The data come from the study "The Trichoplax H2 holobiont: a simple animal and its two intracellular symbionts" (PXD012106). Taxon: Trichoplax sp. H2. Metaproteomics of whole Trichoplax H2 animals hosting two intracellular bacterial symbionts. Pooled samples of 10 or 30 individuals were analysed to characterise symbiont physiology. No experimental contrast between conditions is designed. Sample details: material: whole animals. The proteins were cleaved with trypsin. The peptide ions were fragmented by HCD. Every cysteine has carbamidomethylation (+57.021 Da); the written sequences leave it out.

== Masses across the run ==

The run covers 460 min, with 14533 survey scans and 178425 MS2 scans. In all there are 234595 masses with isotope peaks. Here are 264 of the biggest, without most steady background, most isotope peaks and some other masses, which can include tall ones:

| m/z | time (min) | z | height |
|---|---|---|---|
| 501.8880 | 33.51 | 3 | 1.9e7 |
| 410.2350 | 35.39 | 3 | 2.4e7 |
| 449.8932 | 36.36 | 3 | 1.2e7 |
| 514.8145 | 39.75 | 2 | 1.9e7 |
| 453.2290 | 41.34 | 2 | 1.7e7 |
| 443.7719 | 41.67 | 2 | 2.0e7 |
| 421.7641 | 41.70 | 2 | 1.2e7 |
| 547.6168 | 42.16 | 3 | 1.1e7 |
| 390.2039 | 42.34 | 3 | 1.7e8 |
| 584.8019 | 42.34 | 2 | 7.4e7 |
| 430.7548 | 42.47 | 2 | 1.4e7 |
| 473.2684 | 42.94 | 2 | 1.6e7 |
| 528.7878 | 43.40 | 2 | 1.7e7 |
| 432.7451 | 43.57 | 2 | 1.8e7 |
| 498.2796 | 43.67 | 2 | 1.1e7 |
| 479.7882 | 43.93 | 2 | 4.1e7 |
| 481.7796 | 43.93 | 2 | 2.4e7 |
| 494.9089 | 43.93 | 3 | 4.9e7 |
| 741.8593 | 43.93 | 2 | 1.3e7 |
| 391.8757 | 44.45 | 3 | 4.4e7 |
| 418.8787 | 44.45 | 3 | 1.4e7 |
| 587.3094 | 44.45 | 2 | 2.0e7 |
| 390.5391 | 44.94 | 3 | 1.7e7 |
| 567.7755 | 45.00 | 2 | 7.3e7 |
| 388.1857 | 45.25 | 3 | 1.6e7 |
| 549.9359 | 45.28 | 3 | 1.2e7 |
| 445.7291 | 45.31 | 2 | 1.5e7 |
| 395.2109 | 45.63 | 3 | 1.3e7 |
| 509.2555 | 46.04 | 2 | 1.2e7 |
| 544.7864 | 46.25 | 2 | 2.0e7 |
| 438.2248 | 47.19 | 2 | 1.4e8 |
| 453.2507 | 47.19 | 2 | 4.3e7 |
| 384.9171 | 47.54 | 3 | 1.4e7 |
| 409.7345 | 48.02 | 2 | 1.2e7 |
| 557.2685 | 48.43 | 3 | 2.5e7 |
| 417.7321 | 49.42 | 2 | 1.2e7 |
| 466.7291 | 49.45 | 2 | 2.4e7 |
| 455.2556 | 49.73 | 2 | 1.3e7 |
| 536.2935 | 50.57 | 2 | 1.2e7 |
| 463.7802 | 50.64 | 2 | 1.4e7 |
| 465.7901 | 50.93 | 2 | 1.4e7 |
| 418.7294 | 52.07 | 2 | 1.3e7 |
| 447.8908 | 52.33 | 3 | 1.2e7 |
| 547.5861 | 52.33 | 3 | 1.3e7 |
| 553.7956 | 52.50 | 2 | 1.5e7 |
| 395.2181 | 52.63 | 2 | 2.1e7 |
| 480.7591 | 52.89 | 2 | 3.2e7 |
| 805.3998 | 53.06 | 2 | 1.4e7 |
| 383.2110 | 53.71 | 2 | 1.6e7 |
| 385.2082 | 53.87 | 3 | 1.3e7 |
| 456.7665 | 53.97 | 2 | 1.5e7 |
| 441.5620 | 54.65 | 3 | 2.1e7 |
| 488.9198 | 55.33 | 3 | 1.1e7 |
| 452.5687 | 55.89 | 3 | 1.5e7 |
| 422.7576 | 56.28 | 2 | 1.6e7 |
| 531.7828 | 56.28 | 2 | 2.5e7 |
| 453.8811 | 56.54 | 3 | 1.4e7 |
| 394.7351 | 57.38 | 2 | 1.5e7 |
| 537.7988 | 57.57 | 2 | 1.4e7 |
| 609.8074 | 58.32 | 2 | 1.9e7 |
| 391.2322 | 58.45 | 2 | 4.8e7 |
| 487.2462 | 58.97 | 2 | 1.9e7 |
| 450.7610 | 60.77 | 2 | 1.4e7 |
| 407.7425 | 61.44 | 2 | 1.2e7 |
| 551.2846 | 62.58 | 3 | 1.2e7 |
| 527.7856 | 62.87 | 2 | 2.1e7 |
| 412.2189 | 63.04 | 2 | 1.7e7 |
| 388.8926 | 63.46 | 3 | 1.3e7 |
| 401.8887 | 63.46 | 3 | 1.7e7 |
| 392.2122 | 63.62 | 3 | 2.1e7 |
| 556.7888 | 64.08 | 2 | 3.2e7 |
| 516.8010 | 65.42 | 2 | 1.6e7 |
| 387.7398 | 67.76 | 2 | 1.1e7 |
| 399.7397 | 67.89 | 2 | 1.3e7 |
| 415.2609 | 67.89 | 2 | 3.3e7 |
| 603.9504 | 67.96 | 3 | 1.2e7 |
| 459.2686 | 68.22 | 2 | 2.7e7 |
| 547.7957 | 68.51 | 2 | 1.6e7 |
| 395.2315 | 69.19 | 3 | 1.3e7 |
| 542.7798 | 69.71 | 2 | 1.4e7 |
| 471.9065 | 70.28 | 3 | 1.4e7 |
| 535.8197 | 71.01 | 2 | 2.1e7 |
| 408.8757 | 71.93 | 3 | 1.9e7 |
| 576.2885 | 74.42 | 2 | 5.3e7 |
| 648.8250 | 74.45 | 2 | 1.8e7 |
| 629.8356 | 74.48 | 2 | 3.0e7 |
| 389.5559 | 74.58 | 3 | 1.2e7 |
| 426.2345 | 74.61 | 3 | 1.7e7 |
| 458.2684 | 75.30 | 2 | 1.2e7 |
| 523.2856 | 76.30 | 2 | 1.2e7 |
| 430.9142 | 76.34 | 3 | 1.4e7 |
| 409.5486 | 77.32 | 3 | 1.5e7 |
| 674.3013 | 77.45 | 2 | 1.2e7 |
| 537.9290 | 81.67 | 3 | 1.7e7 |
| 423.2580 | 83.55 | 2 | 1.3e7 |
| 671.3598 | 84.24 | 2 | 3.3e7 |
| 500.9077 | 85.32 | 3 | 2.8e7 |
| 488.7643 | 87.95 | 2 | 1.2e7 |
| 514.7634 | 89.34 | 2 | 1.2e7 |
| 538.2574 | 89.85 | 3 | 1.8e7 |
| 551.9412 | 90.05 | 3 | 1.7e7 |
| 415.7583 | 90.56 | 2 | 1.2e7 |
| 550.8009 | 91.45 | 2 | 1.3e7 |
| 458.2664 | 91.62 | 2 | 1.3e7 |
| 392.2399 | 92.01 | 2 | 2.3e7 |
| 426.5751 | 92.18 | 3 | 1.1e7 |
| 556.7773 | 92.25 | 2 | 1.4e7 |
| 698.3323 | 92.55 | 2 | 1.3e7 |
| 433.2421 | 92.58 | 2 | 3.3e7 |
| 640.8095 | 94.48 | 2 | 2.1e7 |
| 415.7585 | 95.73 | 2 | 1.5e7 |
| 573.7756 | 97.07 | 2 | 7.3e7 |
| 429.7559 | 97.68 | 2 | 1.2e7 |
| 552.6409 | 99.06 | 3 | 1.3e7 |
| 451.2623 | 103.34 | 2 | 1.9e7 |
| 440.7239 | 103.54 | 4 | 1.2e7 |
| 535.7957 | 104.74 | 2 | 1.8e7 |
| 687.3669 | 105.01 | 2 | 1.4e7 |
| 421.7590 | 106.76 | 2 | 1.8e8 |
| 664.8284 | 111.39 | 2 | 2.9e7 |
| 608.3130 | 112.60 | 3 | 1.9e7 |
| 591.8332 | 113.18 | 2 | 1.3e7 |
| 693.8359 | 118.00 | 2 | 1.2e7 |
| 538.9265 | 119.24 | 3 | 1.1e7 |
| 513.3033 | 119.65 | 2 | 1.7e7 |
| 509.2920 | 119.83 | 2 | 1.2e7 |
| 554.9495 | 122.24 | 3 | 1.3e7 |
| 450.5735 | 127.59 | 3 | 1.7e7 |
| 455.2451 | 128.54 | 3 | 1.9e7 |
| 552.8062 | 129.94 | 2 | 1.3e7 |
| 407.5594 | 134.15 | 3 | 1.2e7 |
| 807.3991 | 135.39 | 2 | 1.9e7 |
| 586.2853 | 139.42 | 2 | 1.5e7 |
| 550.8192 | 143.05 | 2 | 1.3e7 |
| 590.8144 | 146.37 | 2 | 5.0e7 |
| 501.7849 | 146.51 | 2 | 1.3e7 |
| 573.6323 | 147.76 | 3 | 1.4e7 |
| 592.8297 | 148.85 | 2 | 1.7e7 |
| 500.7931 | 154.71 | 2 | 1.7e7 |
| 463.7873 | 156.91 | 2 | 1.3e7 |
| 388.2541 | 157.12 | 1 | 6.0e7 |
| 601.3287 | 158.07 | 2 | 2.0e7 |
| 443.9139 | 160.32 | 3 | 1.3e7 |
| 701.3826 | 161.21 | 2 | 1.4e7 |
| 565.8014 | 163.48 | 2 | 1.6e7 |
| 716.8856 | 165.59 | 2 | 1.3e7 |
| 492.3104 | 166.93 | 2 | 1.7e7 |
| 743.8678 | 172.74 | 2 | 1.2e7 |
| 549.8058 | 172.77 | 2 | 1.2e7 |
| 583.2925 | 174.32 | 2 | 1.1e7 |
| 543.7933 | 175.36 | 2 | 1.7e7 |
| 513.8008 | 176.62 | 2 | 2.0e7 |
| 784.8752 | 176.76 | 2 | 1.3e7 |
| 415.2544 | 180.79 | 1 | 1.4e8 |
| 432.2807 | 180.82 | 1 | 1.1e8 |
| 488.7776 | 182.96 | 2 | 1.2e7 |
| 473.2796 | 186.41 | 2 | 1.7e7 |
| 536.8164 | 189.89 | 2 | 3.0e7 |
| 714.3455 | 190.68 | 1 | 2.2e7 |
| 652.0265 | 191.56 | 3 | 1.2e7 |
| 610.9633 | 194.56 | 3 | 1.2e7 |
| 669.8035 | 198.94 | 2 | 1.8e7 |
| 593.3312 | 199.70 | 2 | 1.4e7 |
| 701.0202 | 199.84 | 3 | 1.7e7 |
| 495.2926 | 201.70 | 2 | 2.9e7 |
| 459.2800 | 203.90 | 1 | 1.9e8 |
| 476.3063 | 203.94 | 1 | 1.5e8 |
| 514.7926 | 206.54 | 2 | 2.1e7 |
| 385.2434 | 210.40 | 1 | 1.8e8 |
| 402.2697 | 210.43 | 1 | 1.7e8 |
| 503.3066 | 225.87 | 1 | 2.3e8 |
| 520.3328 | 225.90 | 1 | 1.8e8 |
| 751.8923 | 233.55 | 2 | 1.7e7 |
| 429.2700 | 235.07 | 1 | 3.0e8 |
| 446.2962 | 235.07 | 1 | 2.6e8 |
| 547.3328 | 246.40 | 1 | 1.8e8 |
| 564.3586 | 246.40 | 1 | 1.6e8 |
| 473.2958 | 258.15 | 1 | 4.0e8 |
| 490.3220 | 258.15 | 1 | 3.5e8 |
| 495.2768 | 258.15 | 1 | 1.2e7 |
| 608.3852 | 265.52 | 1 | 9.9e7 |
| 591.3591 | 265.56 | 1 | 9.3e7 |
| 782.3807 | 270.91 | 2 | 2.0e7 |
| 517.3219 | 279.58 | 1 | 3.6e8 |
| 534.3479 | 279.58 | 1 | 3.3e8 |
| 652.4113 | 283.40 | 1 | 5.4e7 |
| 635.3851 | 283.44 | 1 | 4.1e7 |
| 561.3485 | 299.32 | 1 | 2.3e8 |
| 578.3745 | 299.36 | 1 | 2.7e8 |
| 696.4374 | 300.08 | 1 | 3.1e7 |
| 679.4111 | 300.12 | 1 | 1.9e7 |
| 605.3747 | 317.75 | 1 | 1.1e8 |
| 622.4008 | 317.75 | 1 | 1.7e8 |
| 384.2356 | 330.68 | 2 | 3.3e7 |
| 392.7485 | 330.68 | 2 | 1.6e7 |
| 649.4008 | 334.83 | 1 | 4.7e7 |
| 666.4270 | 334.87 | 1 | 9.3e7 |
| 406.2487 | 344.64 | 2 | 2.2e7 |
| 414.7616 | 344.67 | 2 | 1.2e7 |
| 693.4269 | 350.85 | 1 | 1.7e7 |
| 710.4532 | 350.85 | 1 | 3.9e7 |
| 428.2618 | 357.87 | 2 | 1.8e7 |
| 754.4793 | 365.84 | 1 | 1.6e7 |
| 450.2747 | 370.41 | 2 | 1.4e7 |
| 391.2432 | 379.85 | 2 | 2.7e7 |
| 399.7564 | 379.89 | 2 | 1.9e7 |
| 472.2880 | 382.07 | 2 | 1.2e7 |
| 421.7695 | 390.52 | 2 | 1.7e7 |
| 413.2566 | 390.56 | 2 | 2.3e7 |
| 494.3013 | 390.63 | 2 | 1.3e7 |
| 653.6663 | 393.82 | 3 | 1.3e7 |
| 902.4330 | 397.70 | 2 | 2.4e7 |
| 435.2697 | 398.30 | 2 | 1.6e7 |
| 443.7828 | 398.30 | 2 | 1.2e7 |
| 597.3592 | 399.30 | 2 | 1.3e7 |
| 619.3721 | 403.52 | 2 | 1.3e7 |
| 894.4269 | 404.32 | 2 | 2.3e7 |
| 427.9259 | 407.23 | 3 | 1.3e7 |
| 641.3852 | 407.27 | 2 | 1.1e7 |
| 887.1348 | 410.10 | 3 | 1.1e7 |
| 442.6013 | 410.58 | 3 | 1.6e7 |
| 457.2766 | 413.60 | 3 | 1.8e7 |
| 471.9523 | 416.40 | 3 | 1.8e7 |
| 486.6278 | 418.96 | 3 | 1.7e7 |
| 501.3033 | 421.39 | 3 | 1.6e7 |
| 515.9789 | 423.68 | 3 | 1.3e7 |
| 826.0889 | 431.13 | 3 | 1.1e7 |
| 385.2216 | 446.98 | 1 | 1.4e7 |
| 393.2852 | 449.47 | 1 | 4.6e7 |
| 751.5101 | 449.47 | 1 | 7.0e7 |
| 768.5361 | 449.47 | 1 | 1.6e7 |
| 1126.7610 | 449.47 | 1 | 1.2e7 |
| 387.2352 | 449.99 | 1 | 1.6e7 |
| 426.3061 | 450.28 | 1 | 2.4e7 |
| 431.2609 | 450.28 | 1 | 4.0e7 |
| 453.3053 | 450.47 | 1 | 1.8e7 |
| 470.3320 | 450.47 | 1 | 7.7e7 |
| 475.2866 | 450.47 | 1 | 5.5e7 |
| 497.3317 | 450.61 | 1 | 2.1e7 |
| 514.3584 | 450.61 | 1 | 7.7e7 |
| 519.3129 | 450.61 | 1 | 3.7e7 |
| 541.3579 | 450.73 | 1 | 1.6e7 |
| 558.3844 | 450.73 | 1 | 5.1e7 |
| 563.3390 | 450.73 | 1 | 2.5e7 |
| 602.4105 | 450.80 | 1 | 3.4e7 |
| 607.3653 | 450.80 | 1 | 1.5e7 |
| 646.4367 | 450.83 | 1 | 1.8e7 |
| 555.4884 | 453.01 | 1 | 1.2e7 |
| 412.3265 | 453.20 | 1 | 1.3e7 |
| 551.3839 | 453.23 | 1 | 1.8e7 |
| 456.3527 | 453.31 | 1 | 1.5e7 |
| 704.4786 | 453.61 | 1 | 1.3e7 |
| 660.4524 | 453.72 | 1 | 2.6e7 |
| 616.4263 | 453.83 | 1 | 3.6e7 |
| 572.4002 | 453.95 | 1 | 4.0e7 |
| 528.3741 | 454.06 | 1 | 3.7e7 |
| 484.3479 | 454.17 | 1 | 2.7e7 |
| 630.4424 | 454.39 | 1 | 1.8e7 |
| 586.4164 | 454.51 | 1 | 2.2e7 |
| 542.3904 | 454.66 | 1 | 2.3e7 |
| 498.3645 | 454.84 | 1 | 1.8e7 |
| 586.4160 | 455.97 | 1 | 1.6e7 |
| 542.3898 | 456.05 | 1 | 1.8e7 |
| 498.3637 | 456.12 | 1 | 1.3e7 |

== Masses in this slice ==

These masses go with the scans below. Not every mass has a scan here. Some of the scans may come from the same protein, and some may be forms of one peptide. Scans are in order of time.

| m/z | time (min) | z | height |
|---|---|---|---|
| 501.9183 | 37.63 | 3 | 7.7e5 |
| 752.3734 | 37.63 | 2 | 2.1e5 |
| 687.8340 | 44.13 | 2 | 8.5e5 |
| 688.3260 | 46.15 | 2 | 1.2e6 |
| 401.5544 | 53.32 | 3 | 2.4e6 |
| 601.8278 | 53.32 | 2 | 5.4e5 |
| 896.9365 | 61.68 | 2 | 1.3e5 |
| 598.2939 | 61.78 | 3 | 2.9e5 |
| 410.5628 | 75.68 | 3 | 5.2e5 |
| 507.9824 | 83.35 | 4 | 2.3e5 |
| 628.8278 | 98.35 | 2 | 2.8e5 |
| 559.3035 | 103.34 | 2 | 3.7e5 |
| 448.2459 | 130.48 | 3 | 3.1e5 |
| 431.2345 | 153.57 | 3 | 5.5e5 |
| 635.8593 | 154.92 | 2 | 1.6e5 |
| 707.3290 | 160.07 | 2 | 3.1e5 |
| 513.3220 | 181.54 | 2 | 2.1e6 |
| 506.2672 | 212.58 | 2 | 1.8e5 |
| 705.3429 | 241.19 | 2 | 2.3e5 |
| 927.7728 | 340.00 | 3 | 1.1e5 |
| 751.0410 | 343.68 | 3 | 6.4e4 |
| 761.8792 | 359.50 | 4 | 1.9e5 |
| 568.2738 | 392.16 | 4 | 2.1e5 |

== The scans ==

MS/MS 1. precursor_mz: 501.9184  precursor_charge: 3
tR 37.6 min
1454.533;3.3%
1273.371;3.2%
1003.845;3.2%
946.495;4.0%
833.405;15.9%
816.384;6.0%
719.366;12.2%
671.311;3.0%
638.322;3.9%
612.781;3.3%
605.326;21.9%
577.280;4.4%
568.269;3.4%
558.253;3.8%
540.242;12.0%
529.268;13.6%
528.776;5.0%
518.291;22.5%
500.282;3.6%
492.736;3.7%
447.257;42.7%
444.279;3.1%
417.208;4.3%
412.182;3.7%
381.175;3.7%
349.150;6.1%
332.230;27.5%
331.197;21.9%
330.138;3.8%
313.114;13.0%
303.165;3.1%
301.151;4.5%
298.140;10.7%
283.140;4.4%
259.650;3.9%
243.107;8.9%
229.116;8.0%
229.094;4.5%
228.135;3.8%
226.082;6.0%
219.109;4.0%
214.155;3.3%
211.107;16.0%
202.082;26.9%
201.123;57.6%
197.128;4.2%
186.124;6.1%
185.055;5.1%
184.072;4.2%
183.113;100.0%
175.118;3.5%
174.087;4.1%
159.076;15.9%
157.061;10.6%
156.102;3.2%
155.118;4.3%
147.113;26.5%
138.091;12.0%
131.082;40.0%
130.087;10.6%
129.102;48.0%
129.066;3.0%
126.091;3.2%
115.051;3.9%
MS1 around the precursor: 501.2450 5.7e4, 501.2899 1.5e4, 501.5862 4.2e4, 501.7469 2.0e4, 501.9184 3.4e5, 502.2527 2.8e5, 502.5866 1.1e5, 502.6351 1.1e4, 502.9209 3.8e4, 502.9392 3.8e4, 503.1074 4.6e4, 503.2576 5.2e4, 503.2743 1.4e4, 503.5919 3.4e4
Peak labels: 147.113: y1, 332.230: y3, 447.257: y4, 518.291: y5, 259.650: y5^2, 605.326: y6, 303.165: y6^2, 719.366: y7, 833.405: y8, 417.208: y8^2, 946.495: y9, 638.322: y12^2, 229.116: b2, 558.253: b5, 129.102: y1-H2O, 130.087: y1-NH3, 816.384: y8-NH3, 528.776: y10-H2O^2, 529.268: y10-NH3^2, 211.107: b2-H2O, 298.140: b3-H2O, 412.182: b4-H2O, 540.242: b5-H2O, 201.123: a2, 131.082: internal SA-CO, 159.076: internal SA, 174.087: internal SN-CO, 184.072: internal SN-H2O, 186.124: internal GK, 202.082: internal SN, 228.135: internal LN, 229.094: internal NN, 243.107: internal NQ, 283.140: internal VSN-H2O, 301.151: internal VSN, 330.138: internal SNQ
Sequences that fit:
1. EVSNQLNNSAN[+0.9840]GKK [99%]

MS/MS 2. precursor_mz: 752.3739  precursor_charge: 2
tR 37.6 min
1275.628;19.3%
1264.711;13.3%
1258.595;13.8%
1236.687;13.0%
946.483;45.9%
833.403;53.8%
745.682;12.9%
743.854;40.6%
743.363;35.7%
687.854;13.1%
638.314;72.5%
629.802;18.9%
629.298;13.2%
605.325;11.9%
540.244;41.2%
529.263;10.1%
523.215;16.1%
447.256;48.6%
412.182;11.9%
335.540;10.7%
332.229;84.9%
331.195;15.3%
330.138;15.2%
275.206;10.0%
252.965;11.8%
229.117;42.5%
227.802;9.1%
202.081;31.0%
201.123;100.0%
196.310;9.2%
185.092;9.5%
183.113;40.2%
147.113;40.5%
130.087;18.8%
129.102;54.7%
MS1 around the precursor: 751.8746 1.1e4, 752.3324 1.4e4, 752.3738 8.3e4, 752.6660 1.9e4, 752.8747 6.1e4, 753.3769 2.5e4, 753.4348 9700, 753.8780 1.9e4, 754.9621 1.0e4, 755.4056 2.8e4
Same neutral mass as scan 1, in a different charge state and at about the same time. Shared peaks include scan 1's b2, y1, y3, y4, y6, y8, y9 and y12^2.
Peak labels: 147.113: y1, 275.206: y2, 332.229: y3, 447.256: y4, 605.325: y6, 833.403: y8, 946.483: y9, 1275.628: y12, 638.314: y12^2, 687.854: y13^2, 229.117: b2, 129.102: y1-H2O, 130.087: y1-NH3, 529.263: y10-NH3^2, 1258.595: y12-NH3, 629.802: y12-NH3^2, 412.182: b4-H2O, 540.244: b5-H2O, 201.123: a2, 743.363: precursor-H2O^2, 743.854: precursor-NH3^2, 202.081: internal SN, 330.138: internal SNQ
Sequences that fit:
1. EVSNQLNNSAN[+0.9840]GKK [99%]

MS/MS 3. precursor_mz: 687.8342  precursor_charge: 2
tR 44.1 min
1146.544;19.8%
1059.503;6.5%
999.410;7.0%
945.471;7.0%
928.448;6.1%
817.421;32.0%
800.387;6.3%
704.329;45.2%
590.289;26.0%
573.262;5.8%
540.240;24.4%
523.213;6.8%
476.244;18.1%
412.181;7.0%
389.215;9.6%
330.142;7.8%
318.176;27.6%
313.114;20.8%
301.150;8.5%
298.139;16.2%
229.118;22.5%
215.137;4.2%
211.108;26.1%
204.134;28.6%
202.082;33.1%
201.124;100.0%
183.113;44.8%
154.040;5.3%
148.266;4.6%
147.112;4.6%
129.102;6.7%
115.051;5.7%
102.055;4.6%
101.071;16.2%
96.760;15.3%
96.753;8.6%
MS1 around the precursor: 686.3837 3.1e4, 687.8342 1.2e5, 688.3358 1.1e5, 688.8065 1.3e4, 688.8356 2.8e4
Relative to scan 2, this peptide measures about 129.08 Da lighter. Shared peaks include scan 2's b2 and y1. Shifted by that mass: scan 2's y4 to 318.176 (y3 here), y6 to 476.244 (y5 here), y8 to 704.329 (y7 here), y9 to 817.421 (y8 here), y12 to 1146.544 (y11 here).
Peak labels: 147.112: y1, 204.134: y2, 318.176: y3, 389.215: y4, 476.244: y5, 590.289: y6, 704.329: y7, 817.421: y8, 945.471: y9, 1059.503: y10, 1146.544: y11, 229.118: b2, 129.102: y1-H2O, 301.150: y3-NH3, 573.262: y6-NH3, 800.387: y8-NH3, 928.448: y9-NH3, 211.108: b2-H2O, 298.139: b3-H2O, 412.181: b4-H2O, 540.240: b5-H2O, 102.055: a1, 201.124: a2, 202.082: internal SN, 330.142: internal SNQ, 101.071: imm(Q)
Sequences that fit:
1. EVSNQLNNSANGK [99%]

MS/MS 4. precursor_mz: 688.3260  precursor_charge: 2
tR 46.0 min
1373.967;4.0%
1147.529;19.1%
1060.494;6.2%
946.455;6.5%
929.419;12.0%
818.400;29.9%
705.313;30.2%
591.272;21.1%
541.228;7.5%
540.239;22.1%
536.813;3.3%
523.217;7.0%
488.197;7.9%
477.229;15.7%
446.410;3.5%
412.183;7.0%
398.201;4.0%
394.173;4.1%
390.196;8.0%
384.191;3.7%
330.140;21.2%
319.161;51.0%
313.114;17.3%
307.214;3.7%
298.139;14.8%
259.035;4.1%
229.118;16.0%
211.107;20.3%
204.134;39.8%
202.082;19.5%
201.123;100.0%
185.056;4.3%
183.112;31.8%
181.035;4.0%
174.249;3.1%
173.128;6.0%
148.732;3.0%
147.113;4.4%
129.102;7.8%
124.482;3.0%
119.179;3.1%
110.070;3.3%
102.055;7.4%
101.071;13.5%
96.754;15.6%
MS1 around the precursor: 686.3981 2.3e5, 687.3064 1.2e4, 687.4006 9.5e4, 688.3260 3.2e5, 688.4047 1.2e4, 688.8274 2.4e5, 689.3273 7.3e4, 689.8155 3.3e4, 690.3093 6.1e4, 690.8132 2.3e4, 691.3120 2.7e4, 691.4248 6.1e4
Relative to scan 3, the neutral mass is about 0.98 Da heavier. Recurring here: scan 3's b2, y1 and y2. Shifted by that mass: scan 3's y3 to 319.161, y4 to 390.196, y5 to 477.229, y6 to 591.272, y7 to 705.313.
Peak labels: 147.113: y1, 204.134: y2, 319.161: y3, 390.196: y4, 477.229: y5, 591.272: y6, 705.313: y7, 818.400: y8, 946.455: y9, 1060.494: y10, 1147.529: y11, 229.118: b2, 129.102: y1-H2O, 211.107: b2-H2O, 298.139: b3-H2O, 412.183: b4-H2O, 540.239: b5-H2O, 541.228: b5-NH3, 102.055: a1, 201.123: a2, 202.082: internal SN, 330.140: internal SNQ, 101.071: imm(Q)
Sequences that fit:
1. EVSNQLNNSAN[+0.9840]GK [99%]

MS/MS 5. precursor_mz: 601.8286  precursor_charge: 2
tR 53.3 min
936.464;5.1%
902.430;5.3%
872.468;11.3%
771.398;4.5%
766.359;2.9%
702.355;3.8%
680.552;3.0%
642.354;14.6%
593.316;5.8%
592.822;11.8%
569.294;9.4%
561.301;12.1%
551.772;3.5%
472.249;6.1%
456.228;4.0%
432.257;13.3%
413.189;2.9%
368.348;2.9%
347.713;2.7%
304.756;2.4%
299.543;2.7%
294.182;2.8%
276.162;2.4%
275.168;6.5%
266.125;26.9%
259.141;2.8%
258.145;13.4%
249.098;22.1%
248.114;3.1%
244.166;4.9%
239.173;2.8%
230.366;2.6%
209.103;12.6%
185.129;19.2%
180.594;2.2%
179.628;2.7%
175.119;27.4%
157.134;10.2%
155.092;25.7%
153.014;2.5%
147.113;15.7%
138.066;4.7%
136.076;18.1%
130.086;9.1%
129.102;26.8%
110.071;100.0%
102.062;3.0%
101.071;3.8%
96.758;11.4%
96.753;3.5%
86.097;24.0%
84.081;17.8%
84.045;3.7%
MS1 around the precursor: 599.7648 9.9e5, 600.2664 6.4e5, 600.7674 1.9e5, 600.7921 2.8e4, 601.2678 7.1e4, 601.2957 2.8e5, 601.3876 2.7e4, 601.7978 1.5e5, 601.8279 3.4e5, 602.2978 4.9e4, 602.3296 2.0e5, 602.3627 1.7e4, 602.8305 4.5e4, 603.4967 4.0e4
Peak labels: 175.119: y1, 432.257: y4, 561.301: y5, 185.129: b2, 642.354: b6, 771.398: b7, 259.141: y2-NH3, 902.430: y8-NH3, 157.134: a2, 592.822: precursor-H2O^2, 593.316: precursor-NH3^2, 258.145: internal AVS, 84.045: imm(E-H2O), 86.097: imm(L/I)
Sequences that fit:
1. IAVSRDEGVTR [99%]

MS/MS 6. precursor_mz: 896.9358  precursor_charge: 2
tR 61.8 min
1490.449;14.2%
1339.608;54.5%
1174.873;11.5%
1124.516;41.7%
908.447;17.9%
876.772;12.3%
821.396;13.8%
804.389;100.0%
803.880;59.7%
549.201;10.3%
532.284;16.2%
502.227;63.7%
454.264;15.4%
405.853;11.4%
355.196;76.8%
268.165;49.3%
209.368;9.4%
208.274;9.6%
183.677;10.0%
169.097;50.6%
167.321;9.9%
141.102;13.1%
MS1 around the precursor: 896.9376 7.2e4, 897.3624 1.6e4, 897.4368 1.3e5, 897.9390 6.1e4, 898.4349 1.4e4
Peak labels: 532.284: y5, 821.396: y8, 908.447: y9, 1124.516: y11, 1339.608: y13, 803.880: y16^2, 355.196: b4, 454.264: b5, 804.389: y8-NH3, 169.097: b2-H2O, 268.165: internal PAV
Sequences that fit:
1. VSPAVSQSESTTSGATQR [90%]

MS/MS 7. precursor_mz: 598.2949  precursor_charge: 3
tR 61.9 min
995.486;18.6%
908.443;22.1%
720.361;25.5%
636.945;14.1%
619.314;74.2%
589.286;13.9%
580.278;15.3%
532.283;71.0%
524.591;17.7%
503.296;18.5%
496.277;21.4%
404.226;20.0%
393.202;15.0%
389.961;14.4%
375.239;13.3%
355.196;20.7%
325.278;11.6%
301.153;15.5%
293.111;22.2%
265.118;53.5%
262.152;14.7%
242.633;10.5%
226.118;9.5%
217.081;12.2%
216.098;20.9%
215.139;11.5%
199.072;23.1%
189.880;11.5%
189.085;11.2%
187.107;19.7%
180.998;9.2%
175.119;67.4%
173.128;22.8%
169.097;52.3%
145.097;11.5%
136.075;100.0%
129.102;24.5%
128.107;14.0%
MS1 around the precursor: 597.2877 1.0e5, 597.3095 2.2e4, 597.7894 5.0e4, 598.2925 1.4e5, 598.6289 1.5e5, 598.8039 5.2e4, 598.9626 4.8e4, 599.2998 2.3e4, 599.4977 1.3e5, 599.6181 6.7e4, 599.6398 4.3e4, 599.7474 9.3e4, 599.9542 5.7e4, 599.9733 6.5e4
Same neutral mass as scan 6, at another charge and at about the same time. The peaks in common include scan 6's b4, y5 and y9.
Peak labels: 175.119: y1, 404.226: y3, 532.283: y5, 619.314: y6, 720.361: y7, 908.443: y9, 187.107: b2, 355.196: b4, 301.153: y6-H2O^2, 169.097: b2-H2O, 189.085: internal ST, 199.072: internal SE-H2O, 216.098: internal SQ, 217.081: internal SE
Sequences that fit:
1. VSPAVSQSESTTSGATQR [90%]

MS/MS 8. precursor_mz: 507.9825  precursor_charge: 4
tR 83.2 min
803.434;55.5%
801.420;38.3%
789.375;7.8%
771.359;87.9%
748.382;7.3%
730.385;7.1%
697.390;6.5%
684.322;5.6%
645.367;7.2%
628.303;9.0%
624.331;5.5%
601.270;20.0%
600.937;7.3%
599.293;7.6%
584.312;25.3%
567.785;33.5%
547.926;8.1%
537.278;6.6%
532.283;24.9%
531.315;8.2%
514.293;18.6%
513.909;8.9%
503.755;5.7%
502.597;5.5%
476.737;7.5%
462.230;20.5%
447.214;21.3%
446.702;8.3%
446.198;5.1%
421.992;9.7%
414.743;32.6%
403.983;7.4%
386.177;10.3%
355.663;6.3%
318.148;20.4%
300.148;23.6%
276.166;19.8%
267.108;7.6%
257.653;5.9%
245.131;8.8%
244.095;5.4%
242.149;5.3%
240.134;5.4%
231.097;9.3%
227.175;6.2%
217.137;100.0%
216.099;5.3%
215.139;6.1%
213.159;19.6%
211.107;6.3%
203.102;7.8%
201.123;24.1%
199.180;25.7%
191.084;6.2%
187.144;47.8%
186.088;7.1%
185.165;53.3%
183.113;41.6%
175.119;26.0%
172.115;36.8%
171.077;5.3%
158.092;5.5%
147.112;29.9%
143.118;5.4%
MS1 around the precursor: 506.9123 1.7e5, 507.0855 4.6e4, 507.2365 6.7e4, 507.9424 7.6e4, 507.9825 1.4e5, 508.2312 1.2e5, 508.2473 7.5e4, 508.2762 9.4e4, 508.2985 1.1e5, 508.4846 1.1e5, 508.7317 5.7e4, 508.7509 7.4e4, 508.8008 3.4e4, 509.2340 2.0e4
Peak labels: no assignments
Sequences that fit: not identified

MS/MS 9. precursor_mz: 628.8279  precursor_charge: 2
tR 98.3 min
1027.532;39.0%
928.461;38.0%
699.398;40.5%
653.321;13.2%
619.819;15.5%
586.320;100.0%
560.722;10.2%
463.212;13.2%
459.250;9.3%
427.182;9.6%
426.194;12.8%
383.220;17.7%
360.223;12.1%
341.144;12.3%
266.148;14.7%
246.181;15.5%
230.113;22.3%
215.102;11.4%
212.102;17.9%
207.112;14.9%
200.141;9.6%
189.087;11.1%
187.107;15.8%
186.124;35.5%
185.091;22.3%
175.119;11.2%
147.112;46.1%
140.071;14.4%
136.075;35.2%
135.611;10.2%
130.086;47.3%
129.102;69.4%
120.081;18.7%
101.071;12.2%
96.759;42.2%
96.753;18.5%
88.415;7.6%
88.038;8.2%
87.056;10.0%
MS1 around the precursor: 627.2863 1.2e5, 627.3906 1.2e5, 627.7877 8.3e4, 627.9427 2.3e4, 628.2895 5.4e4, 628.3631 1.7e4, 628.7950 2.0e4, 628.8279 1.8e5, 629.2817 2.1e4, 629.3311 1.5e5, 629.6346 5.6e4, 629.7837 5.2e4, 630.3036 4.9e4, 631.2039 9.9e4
Peak labels: 147.112: y1, 246.181: y2, 360.223: y3, 586.320: y5, 699.398: y6, 928.461: y8, 1027.532: y9, 230.113: b2, 129.102: y1-H2O, 130.086: y1-NH3, 212.102: b2-H2O, 426.194: b4-H2O, 427.182: b4-NH3, 653.321: b6-H2O, 101.071: a1, 619.819: precursor-H2O^2, 187.107: internal VD-CO, 215.102: internal VD, 341.144: internal PEN, 87.056: imm(N), 88.038: imm(D)
Sequences that fit:
1. QTVDNLPENVK [99%]

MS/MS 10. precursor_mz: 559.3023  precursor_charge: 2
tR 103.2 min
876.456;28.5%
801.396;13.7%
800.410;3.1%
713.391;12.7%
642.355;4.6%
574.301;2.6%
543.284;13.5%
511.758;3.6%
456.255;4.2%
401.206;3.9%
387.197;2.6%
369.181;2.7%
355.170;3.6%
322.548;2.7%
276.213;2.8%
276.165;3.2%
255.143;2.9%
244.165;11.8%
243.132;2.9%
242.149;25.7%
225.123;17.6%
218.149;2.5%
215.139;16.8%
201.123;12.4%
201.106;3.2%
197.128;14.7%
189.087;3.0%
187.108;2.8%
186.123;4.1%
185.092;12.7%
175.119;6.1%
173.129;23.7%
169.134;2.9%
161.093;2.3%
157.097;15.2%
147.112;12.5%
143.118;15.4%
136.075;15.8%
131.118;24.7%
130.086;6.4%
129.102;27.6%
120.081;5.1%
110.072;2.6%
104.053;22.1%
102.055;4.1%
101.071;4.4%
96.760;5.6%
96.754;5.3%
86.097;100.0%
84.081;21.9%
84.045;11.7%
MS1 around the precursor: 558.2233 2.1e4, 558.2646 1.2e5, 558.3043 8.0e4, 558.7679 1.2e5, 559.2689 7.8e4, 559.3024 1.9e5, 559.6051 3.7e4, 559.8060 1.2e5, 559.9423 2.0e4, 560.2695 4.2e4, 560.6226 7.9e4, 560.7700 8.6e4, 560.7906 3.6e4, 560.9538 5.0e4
Peak labels: 175.119: y1, 456.255: y4, 543.284: y5, 642.355: y6, 713.391: y7, 876.456: y8, 242.149: b2, 255.143: y2-NH3, 225.123: b2-NH3, 157.097: internal SP-CO, 185.092: internal SP, 187.108: internal VS, 84.045: imm(Q-NH3), 86.097: imm(L/I), 101.071: imm(Q), 136.075: imm(Y)
Sequences that fit:
1. LQYAVSPSPR [99%]

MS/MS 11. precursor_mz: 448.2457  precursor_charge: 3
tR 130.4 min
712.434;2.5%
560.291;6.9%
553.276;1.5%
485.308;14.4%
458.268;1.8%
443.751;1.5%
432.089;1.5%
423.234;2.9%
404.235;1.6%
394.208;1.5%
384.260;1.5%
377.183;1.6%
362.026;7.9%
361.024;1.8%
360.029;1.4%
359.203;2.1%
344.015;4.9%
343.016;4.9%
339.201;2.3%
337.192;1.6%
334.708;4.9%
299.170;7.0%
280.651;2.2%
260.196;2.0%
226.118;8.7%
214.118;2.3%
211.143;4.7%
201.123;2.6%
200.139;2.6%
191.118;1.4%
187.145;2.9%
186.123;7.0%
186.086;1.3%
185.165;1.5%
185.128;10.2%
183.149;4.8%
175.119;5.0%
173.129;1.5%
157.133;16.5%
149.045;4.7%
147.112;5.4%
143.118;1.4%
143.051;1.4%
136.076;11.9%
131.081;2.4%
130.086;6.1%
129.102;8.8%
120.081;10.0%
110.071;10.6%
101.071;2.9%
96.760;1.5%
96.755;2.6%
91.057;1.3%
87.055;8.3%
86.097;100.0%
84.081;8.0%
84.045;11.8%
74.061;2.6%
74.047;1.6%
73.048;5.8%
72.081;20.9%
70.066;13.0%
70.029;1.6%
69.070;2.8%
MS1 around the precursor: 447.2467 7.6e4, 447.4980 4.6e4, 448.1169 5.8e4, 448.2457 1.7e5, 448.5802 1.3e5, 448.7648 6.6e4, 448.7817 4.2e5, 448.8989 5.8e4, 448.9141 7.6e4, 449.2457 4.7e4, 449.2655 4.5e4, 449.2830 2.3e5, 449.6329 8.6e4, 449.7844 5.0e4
Peak labels: 175.119: y1, 423.234: y3, 560.291: y4, 280.651: y4^2, 337.192: y5^2, 443.751: y7^2, 553.276: b5-H2O, 101.071: a1, 186.123: internal NV-CO, 214.118: internal NV, 72.081: imm(V), 74.061: imm(T), 84.045: imm(Q-NH3), 86.097: imm(L/I), 87.055: imm(N), 110.071: imm(H), 120.081: imm(F)
Sequences that fit:
1. QNTINVIHTFR [90%]

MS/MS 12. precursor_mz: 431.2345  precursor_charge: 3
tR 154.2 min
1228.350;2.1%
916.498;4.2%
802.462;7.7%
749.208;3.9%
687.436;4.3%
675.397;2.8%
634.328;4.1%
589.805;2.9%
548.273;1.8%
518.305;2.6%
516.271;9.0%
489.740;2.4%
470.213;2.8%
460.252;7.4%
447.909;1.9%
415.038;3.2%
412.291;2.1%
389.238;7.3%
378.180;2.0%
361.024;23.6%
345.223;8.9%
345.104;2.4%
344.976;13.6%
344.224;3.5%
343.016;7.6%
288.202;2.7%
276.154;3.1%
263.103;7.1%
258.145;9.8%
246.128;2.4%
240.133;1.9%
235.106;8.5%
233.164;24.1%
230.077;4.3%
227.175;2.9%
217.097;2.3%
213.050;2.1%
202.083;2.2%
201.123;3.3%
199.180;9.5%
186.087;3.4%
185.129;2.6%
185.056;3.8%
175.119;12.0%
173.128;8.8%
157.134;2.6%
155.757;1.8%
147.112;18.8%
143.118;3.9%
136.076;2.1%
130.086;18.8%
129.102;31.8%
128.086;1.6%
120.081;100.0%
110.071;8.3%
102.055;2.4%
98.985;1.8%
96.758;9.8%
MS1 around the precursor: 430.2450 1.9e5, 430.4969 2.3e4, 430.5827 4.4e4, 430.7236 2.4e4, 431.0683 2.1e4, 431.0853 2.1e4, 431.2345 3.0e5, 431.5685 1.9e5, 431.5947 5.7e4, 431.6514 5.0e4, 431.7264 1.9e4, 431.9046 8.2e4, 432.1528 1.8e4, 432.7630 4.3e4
Peak labels: 147.112: y1, 276.154: y2, 389.238: y3, 687.436: y6, 344.224: y6^2, 802.462: y7, 916.498: y8, 516.271: y9^2, 589.805: y10^2, 129.102: y1-H2O, 130.086: y1-NH3, 258.145: y2-H2O, 233.164: a2, 202.083: internal DN-CO, 230.077: internal DN, 235.106: internal FD-CO, 263.103: internal FD, 345.104: internal DND, 412.291: internal GLKL, 102.055: imm(E), 120.081: imm(F)
Sequences that fit:
1. LFDNDGLKLEK [99%]

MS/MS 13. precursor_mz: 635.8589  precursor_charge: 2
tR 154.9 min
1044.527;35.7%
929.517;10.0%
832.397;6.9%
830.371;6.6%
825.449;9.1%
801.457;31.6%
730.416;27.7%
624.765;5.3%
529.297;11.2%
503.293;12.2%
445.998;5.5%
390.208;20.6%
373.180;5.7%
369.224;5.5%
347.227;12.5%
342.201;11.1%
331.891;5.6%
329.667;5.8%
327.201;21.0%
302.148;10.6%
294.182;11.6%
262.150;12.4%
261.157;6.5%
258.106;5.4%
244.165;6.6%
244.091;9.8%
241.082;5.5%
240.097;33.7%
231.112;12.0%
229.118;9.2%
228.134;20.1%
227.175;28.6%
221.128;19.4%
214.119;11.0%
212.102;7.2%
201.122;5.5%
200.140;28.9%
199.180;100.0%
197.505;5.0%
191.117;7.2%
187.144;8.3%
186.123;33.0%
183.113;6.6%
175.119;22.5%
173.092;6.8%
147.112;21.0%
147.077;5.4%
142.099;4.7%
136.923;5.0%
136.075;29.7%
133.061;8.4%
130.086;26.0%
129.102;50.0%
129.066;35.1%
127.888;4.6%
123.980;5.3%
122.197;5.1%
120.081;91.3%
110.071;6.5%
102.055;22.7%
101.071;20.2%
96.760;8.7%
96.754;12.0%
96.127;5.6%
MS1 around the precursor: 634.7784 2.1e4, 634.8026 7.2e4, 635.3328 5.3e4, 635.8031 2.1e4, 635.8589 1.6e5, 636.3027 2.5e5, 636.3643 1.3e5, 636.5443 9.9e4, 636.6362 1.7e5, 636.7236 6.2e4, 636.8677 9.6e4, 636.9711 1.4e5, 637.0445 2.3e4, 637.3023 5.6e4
Peak labels: 175.119: y1, 262.150: y2, 390.208: y3, 503.293: y4, 730.416: y6, 801.457: y7, 929.517: y8, 227.175: b2, 342.201: b3, 373.180: y3-NH3, 199.180: a2, 101.071: imm(Q)
Sequences that fit:
1. LIDQANLIQSR [99%]

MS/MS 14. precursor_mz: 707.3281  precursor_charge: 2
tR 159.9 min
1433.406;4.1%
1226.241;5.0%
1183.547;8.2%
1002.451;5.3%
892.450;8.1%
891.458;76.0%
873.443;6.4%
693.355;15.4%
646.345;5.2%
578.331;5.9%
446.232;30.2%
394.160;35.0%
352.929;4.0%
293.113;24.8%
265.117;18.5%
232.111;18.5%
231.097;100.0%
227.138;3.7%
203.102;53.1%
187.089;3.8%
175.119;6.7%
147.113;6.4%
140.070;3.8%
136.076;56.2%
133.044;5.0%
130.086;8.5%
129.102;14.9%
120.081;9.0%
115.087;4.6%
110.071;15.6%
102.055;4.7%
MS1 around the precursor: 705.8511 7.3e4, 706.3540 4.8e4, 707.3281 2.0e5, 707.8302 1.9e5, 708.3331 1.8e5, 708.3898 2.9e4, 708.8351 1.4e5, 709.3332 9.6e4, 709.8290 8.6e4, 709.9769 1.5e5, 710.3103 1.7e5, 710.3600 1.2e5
Peak labels: 147.113: y1, 578.331: y5, 693.355: y6, 891.458: y8, 446.232: y8^2, 231.097: b2, 394.160: b3, 129.102: y1-H2O, 130.086: y1-NH3, 873.443: y8-H2O, 203.102: a2, 265.117: internal EY-CO, 293.113: internal EY, 102.055: imm(E), 120.081: imm(F), 136.076: imm(Y)
Sequences that fit:
1. TEYEPTN[+0.9840]GFNIK [98%]

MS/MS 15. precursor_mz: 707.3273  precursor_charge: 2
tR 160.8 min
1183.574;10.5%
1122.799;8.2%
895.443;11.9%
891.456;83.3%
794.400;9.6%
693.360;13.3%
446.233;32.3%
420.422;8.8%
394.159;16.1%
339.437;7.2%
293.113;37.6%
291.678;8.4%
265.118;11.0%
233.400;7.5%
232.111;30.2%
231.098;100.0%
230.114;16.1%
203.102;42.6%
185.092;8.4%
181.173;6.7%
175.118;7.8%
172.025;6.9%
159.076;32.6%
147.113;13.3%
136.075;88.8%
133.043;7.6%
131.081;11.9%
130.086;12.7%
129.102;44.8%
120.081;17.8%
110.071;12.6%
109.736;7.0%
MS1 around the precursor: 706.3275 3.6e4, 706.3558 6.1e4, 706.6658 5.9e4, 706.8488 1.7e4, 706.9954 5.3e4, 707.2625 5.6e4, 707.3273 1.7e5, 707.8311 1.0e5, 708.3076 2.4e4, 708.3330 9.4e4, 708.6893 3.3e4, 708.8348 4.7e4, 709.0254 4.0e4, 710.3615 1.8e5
The same precursor as scan 14. The peaks in common include that scan's b2, b3, y1, y6, y8 and y8^2.
Peak labels: 147.113: y1, 693.360: y6, 794.400: y7, 891.456: y8, 446.233: y8^2, 1183.574: y10, 231.098: b2, 394.159: b3, 129.102: y1-H2O, 130.086: y1-NH3, 203.102: a2, 265.118: internal EY-CO, 293.113: internal EY, 120.081: imm(F), 136.075: imm(Y)
Sequences that fit:
1. TEYEPTN[+0.9840]GFNIK [85%]
2. TEYEPTNGFN[+0.9840]IK [10%]

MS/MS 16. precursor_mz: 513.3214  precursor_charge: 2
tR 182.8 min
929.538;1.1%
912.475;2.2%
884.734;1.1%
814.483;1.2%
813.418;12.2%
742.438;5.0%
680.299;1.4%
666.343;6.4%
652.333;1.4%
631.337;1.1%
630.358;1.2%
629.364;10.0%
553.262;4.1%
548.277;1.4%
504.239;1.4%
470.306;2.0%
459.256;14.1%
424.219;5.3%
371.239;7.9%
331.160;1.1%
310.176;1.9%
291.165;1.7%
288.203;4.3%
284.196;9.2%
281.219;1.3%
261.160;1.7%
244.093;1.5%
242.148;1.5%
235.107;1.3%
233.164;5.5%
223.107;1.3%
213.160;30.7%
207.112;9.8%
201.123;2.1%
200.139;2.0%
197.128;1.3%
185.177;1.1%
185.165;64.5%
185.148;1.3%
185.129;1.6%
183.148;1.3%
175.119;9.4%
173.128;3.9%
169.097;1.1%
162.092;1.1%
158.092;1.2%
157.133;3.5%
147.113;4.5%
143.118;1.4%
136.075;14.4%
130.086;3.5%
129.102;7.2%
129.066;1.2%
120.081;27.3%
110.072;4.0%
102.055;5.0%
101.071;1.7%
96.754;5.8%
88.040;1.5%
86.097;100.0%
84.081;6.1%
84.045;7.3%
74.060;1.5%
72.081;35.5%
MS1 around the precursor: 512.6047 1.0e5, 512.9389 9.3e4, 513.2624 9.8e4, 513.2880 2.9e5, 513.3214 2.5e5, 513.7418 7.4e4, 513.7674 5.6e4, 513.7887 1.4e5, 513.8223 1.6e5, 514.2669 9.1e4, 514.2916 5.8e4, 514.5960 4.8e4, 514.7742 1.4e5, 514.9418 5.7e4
Peak labels: 147.113: y1, 291.165: y3, 459.256: y5, 629.364: y7, 742.438: y8, 213.160: b2, 284.196: b3, 129.102: y1-H2O, 130.086: y1-NH3, 185.165: a2, 157.133: internal LA-CO, 169.097: internal PA, 185.129: internal LA, 242.148: internal ALG, 72.081: imm(V), 84.081: imm(K-NH3), 86.097: imm(L/I)
Sequences that fit:
1. VLALGLPASGK [99%]
Likely interfering peptide: IVFLENYK [z=2] - 310.176: y2, 424.219: y3, 553.262: y4, 666.343: y5, 813.418: y6

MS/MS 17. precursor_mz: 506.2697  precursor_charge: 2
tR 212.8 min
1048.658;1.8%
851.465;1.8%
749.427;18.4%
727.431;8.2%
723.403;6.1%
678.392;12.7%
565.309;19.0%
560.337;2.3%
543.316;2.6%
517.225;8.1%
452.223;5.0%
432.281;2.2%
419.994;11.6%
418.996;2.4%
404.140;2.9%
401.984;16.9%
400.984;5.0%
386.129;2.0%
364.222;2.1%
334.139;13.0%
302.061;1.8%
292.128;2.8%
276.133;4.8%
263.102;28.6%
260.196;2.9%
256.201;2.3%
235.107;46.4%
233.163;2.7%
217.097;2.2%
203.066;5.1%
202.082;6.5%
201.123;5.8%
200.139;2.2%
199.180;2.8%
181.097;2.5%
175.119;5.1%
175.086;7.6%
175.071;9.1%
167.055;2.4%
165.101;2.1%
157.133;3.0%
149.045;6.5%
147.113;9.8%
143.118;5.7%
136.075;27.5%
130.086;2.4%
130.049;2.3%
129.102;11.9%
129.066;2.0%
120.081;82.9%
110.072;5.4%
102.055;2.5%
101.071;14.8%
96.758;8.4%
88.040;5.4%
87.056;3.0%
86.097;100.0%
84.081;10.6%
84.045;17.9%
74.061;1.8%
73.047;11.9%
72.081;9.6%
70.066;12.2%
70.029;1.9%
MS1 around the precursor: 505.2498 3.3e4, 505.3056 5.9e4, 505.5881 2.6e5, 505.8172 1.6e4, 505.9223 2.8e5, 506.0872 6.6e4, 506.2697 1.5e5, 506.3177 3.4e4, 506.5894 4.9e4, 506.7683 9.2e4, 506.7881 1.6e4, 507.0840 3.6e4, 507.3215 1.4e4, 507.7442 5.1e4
Peak labels: 175.119: y1, 452.223: y3, 565.309: y4, 678.392: y5, 749.427: y6, 263.102: b2, 334.139: b3, 88.040: a1, 235.107: a2, 86.097: imm(L/I), 87.056: imm(N), 120.081: imm(F), 136.075: imm(Y)
Sequences that fit:
1. DFAIINYR [90%]

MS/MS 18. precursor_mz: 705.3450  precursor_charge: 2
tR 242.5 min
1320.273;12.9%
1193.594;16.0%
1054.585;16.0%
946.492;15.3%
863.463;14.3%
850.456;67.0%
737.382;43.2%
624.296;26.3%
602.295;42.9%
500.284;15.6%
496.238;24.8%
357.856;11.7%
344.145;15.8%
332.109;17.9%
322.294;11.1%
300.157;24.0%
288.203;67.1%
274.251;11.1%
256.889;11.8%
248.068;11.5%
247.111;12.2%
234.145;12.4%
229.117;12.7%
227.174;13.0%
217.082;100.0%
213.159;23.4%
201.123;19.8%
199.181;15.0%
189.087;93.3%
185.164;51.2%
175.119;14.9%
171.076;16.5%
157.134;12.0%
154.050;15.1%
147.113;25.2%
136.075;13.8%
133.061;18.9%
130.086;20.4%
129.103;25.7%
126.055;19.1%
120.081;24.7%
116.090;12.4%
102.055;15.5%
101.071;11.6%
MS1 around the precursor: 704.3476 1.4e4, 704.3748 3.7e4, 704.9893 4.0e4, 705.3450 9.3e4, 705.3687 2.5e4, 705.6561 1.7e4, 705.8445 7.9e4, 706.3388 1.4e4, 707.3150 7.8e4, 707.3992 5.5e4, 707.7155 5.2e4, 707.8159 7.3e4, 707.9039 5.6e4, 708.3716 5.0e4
Peak labels: 147.113: y1, 234.145: y2, 496.238: y4, 624.296: y5, 737.382: y6, 850.456: y7, 1193.594: y10, 217.082: b2, 332.109: b3, 129.103: y1-H2O, 130.086: y1-NH3, 189.087: a2, 199.181: internal LL-CO, 201.123: internal DL-CO, 227.174: internal LL, 229.117: internal DL, 344.145: internal DDL, 101.071: imm(Q), 102.055: imm(E), 120.081: imm(F)
Sequences that fit:
1. SEDDLLLQDFSK [99%]

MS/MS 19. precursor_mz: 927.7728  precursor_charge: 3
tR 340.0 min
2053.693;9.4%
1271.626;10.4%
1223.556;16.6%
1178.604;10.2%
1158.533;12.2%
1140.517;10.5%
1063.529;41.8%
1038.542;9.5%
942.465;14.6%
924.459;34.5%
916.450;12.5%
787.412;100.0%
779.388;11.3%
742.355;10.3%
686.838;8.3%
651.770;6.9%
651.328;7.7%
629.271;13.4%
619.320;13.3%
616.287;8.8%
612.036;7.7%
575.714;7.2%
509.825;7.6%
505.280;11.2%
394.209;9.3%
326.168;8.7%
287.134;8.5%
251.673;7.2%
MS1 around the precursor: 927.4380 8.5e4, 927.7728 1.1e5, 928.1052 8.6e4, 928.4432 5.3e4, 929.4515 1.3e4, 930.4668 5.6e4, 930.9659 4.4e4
Peak labels: no assignments
Sequences that fit: no reliable match

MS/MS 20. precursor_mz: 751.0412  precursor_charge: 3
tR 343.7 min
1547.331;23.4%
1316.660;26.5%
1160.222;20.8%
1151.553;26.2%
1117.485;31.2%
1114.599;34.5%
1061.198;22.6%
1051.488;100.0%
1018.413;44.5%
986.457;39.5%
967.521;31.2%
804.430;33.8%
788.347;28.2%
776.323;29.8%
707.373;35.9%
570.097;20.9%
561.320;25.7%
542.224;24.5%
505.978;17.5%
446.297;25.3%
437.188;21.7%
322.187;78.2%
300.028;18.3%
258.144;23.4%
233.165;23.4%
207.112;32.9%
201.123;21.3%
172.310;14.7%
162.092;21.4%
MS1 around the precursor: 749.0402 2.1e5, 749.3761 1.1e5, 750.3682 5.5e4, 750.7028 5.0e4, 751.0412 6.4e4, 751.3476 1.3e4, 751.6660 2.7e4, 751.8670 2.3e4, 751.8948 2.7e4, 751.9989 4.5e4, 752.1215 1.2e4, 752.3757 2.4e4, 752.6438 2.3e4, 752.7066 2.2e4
Peak labels: no assignments
Sequences that fit: unknown

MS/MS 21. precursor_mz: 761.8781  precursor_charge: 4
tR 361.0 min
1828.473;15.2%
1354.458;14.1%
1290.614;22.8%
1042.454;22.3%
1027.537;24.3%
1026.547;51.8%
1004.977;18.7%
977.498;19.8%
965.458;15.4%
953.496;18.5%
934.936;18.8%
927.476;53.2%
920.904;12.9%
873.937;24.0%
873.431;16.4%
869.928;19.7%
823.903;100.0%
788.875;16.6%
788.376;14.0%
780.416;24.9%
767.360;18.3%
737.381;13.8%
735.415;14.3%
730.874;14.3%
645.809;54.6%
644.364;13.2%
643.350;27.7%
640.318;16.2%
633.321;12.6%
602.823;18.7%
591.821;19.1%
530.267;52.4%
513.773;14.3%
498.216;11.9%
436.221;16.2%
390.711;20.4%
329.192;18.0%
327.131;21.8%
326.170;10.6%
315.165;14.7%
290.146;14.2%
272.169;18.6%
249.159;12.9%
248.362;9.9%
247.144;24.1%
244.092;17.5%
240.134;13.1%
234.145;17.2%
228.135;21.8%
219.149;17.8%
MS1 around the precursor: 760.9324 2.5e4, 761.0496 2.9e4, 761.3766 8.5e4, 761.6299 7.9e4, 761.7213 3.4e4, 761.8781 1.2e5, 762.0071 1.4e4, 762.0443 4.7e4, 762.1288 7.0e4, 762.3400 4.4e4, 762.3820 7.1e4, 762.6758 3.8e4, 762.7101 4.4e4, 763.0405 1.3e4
Peak labels: 329.192: y3, 530.267: y5, 643.350: y6, 780.416: y7, 390.711: y7^2, 927.476: y8, 1026.547: y9, 513.773: y9^2, 591.821: y11^2, 730.874: y13^2, 788.376: y14^2, 823.903: y15^2, 228.135: b2, 315.165: b3, 953.496: b9, 873.431: b16^2, 326.170: b6-NH3^2, 640.318: b12-H2O^2, 219.149: internal VF-CO, 244.092: internal DQ, 247.144: internal VF, 498.216: internal PDAVD, 788.875: y14^2 13C, 873.937: b16^2 13C
Sequences that fit:
1. LNSQKPDAVDQTVADYDGVVFHISNPGR isolated at M+2 [95%]

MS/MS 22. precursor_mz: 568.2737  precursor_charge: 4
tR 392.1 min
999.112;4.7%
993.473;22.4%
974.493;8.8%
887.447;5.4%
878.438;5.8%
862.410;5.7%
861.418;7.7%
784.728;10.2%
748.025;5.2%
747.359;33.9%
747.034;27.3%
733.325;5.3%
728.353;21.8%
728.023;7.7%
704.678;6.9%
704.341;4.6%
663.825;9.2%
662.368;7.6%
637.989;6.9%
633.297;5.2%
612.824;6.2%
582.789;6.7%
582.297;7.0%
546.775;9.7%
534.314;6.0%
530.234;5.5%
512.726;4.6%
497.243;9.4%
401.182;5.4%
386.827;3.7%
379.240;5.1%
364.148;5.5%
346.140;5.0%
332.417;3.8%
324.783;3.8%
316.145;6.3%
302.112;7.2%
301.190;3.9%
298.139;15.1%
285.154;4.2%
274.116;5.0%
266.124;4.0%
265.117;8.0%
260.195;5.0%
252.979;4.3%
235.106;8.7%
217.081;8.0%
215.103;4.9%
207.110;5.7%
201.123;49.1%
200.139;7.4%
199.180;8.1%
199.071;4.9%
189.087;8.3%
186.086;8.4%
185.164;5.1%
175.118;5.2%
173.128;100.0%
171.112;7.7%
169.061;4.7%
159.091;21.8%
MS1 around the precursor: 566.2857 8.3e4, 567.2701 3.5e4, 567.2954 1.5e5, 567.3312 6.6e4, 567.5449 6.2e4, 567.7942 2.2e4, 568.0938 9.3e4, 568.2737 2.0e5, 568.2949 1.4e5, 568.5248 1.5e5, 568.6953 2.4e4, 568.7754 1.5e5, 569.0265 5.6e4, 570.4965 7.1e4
Peak labels: 260.195: y2, 534.314: y4, 662.368: y6, 878.438: y8, 993.473: y9, 497.243: y9^2, 546.775: y10^2, 582.297: y11^2, 663.825: y12^2, 728.353: y13^2, 217.081: b2, 316.145: b3, 861.418: y8-NH3, 862.410: y15-NH3^2, 199.071: b2-H2O, 298.139: b3-H2O, 189.087: a2, 266.124: internal GAH, 346.140: internal EYA-H2O, 364.148: internal EYA, 401.182: internal VDW, 159.091: imm(W)
Sequences that fit:
1. DTVVDWVEYAVDTDGAHHLK [99%]

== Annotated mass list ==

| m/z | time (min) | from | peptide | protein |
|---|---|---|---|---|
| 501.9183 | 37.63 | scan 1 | EVSNQLNNSAN[+0.9840]GKK | Translocon-associated protein subunit gamma (B3S0B2) |
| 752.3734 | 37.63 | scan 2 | EVSNQLNNSAN[+0.9840]GKK | Translocon-associated protein subunit gamma (B3S0B2) |
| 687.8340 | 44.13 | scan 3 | EVSNQLNNSANGK | Translocon-associated protein subunit gamma (B3S0B2) |
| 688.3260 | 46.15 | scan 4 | EVSNQLNNSAN[+0.9840]GK | Translocon-associated protein subunit gamma (B3S0B2) |
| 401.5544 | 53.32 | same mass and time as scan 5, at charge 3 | IAVSRDEGVTR | Translocon-associated protein subunit gamma (B3S0B2) |
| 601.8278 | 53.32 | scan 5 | IAVSRDEGVTR | Translocon-associated protein subunit gamma (B3S0B2) |
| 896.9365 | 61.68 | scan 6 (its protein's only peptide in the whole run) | VSPAVSQSESTTSGATQR | BAT2 N-terminal domain-containing protein (B3RNT6) (rests on one peptide) |
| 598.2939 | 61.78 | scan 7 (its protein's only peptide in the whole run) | VSPAVSQSESTTSGATQR | BAT2 N-terminal domain-containing protein (B3RNT6) (rests on one peptide) |
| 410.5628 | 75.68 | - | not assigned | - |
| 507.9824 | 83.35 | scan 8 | not assigned | - |
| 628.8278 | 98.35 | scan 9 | QTVDNLPENVK | UDP-glucuronosyltransferase (B3RST8) |
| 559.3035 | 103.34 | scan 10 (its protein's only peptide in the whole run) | LQYAVSPSPR | Tubulin alpha chain (B3SC83) (rests on one peptide) |
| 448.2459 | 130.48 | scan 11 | QNTINVIHTFR | Arp2/3 complex 34 kDa subunit (B3RQR0) |
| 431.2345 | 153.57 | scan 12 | LFDNDGLKLEK | Uncharacterized protein (B3S8W4) |
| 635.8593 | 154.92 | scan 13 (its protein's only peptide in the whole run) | LIDQANLIQSR | Dynein regulatory complex subunit 7 (B3S0U2) (rests on one peptide) |
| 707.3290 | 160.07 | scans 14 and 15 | TEYEPTN[+0.9840]GFNIK | Uncharacterized protein (B3S8W4) |
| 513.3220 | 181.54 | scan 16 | VLALGLPASGK | Uncharacterized protein (B3S8W4) |
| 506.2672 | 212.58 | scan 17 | DFAIINYR | Arp2/3 complex 34 kDa subunit (B3RQR0) |
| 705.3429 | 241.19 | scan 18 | SEDDLLLQDFSK | Translocon-associated protein subunit gamma (B3S0B2) |
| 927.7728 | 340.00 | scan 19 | not assigned | - |
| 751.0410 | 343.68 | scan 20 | not assigned | - |
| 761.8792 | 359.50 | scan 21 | LNSQKPDAVDQTVADYDGVVFHISNPGR isolated at M+2 | Arp2/3 complex 34 kDa subunit (B3RQR0) |
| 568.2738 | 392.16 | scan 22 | DTVVDWVEYAVDTDGAHHLK | UDP-glucuronosyltransferase (B3RST8) |

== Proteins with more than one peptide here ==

- Scans 1, 2, 3, 4, 5 and 18: 4 peptides of Translocon-associated protein subunit gamma (TRIADDRAFT_57750, B3S0B2, Trichoplax adhaerens). These scans cover residues 9-20 and 86-110 of its 139 residues.
- Scans 9 and 22: 2 peptides of UDP-glucuronosyltransferase (TRIADDRAFT_22929, B3RST8, Trichoplax adhaerens). These scans cover residues 218-228 and 333-352 of its 400 residues.
- Scans 11, 17 and 21: 3 peptides of Arp2/3 complex 34 kDa subunit (TRIADDRAFT_50117, B3RQR0, Trichoplax adhaerens). These scans cover residues 19-46, 140-147 and 238-248 of its 299 residues.
- Scans 12, 14, 15 and 16: 3 peptides of Uncharacterized protein (TRIADDRAFT_60766, B3S8W4, Trichoplax adhaerens). These scans cover residues 82-92, 106-117 and 171-181 of its 246 residues.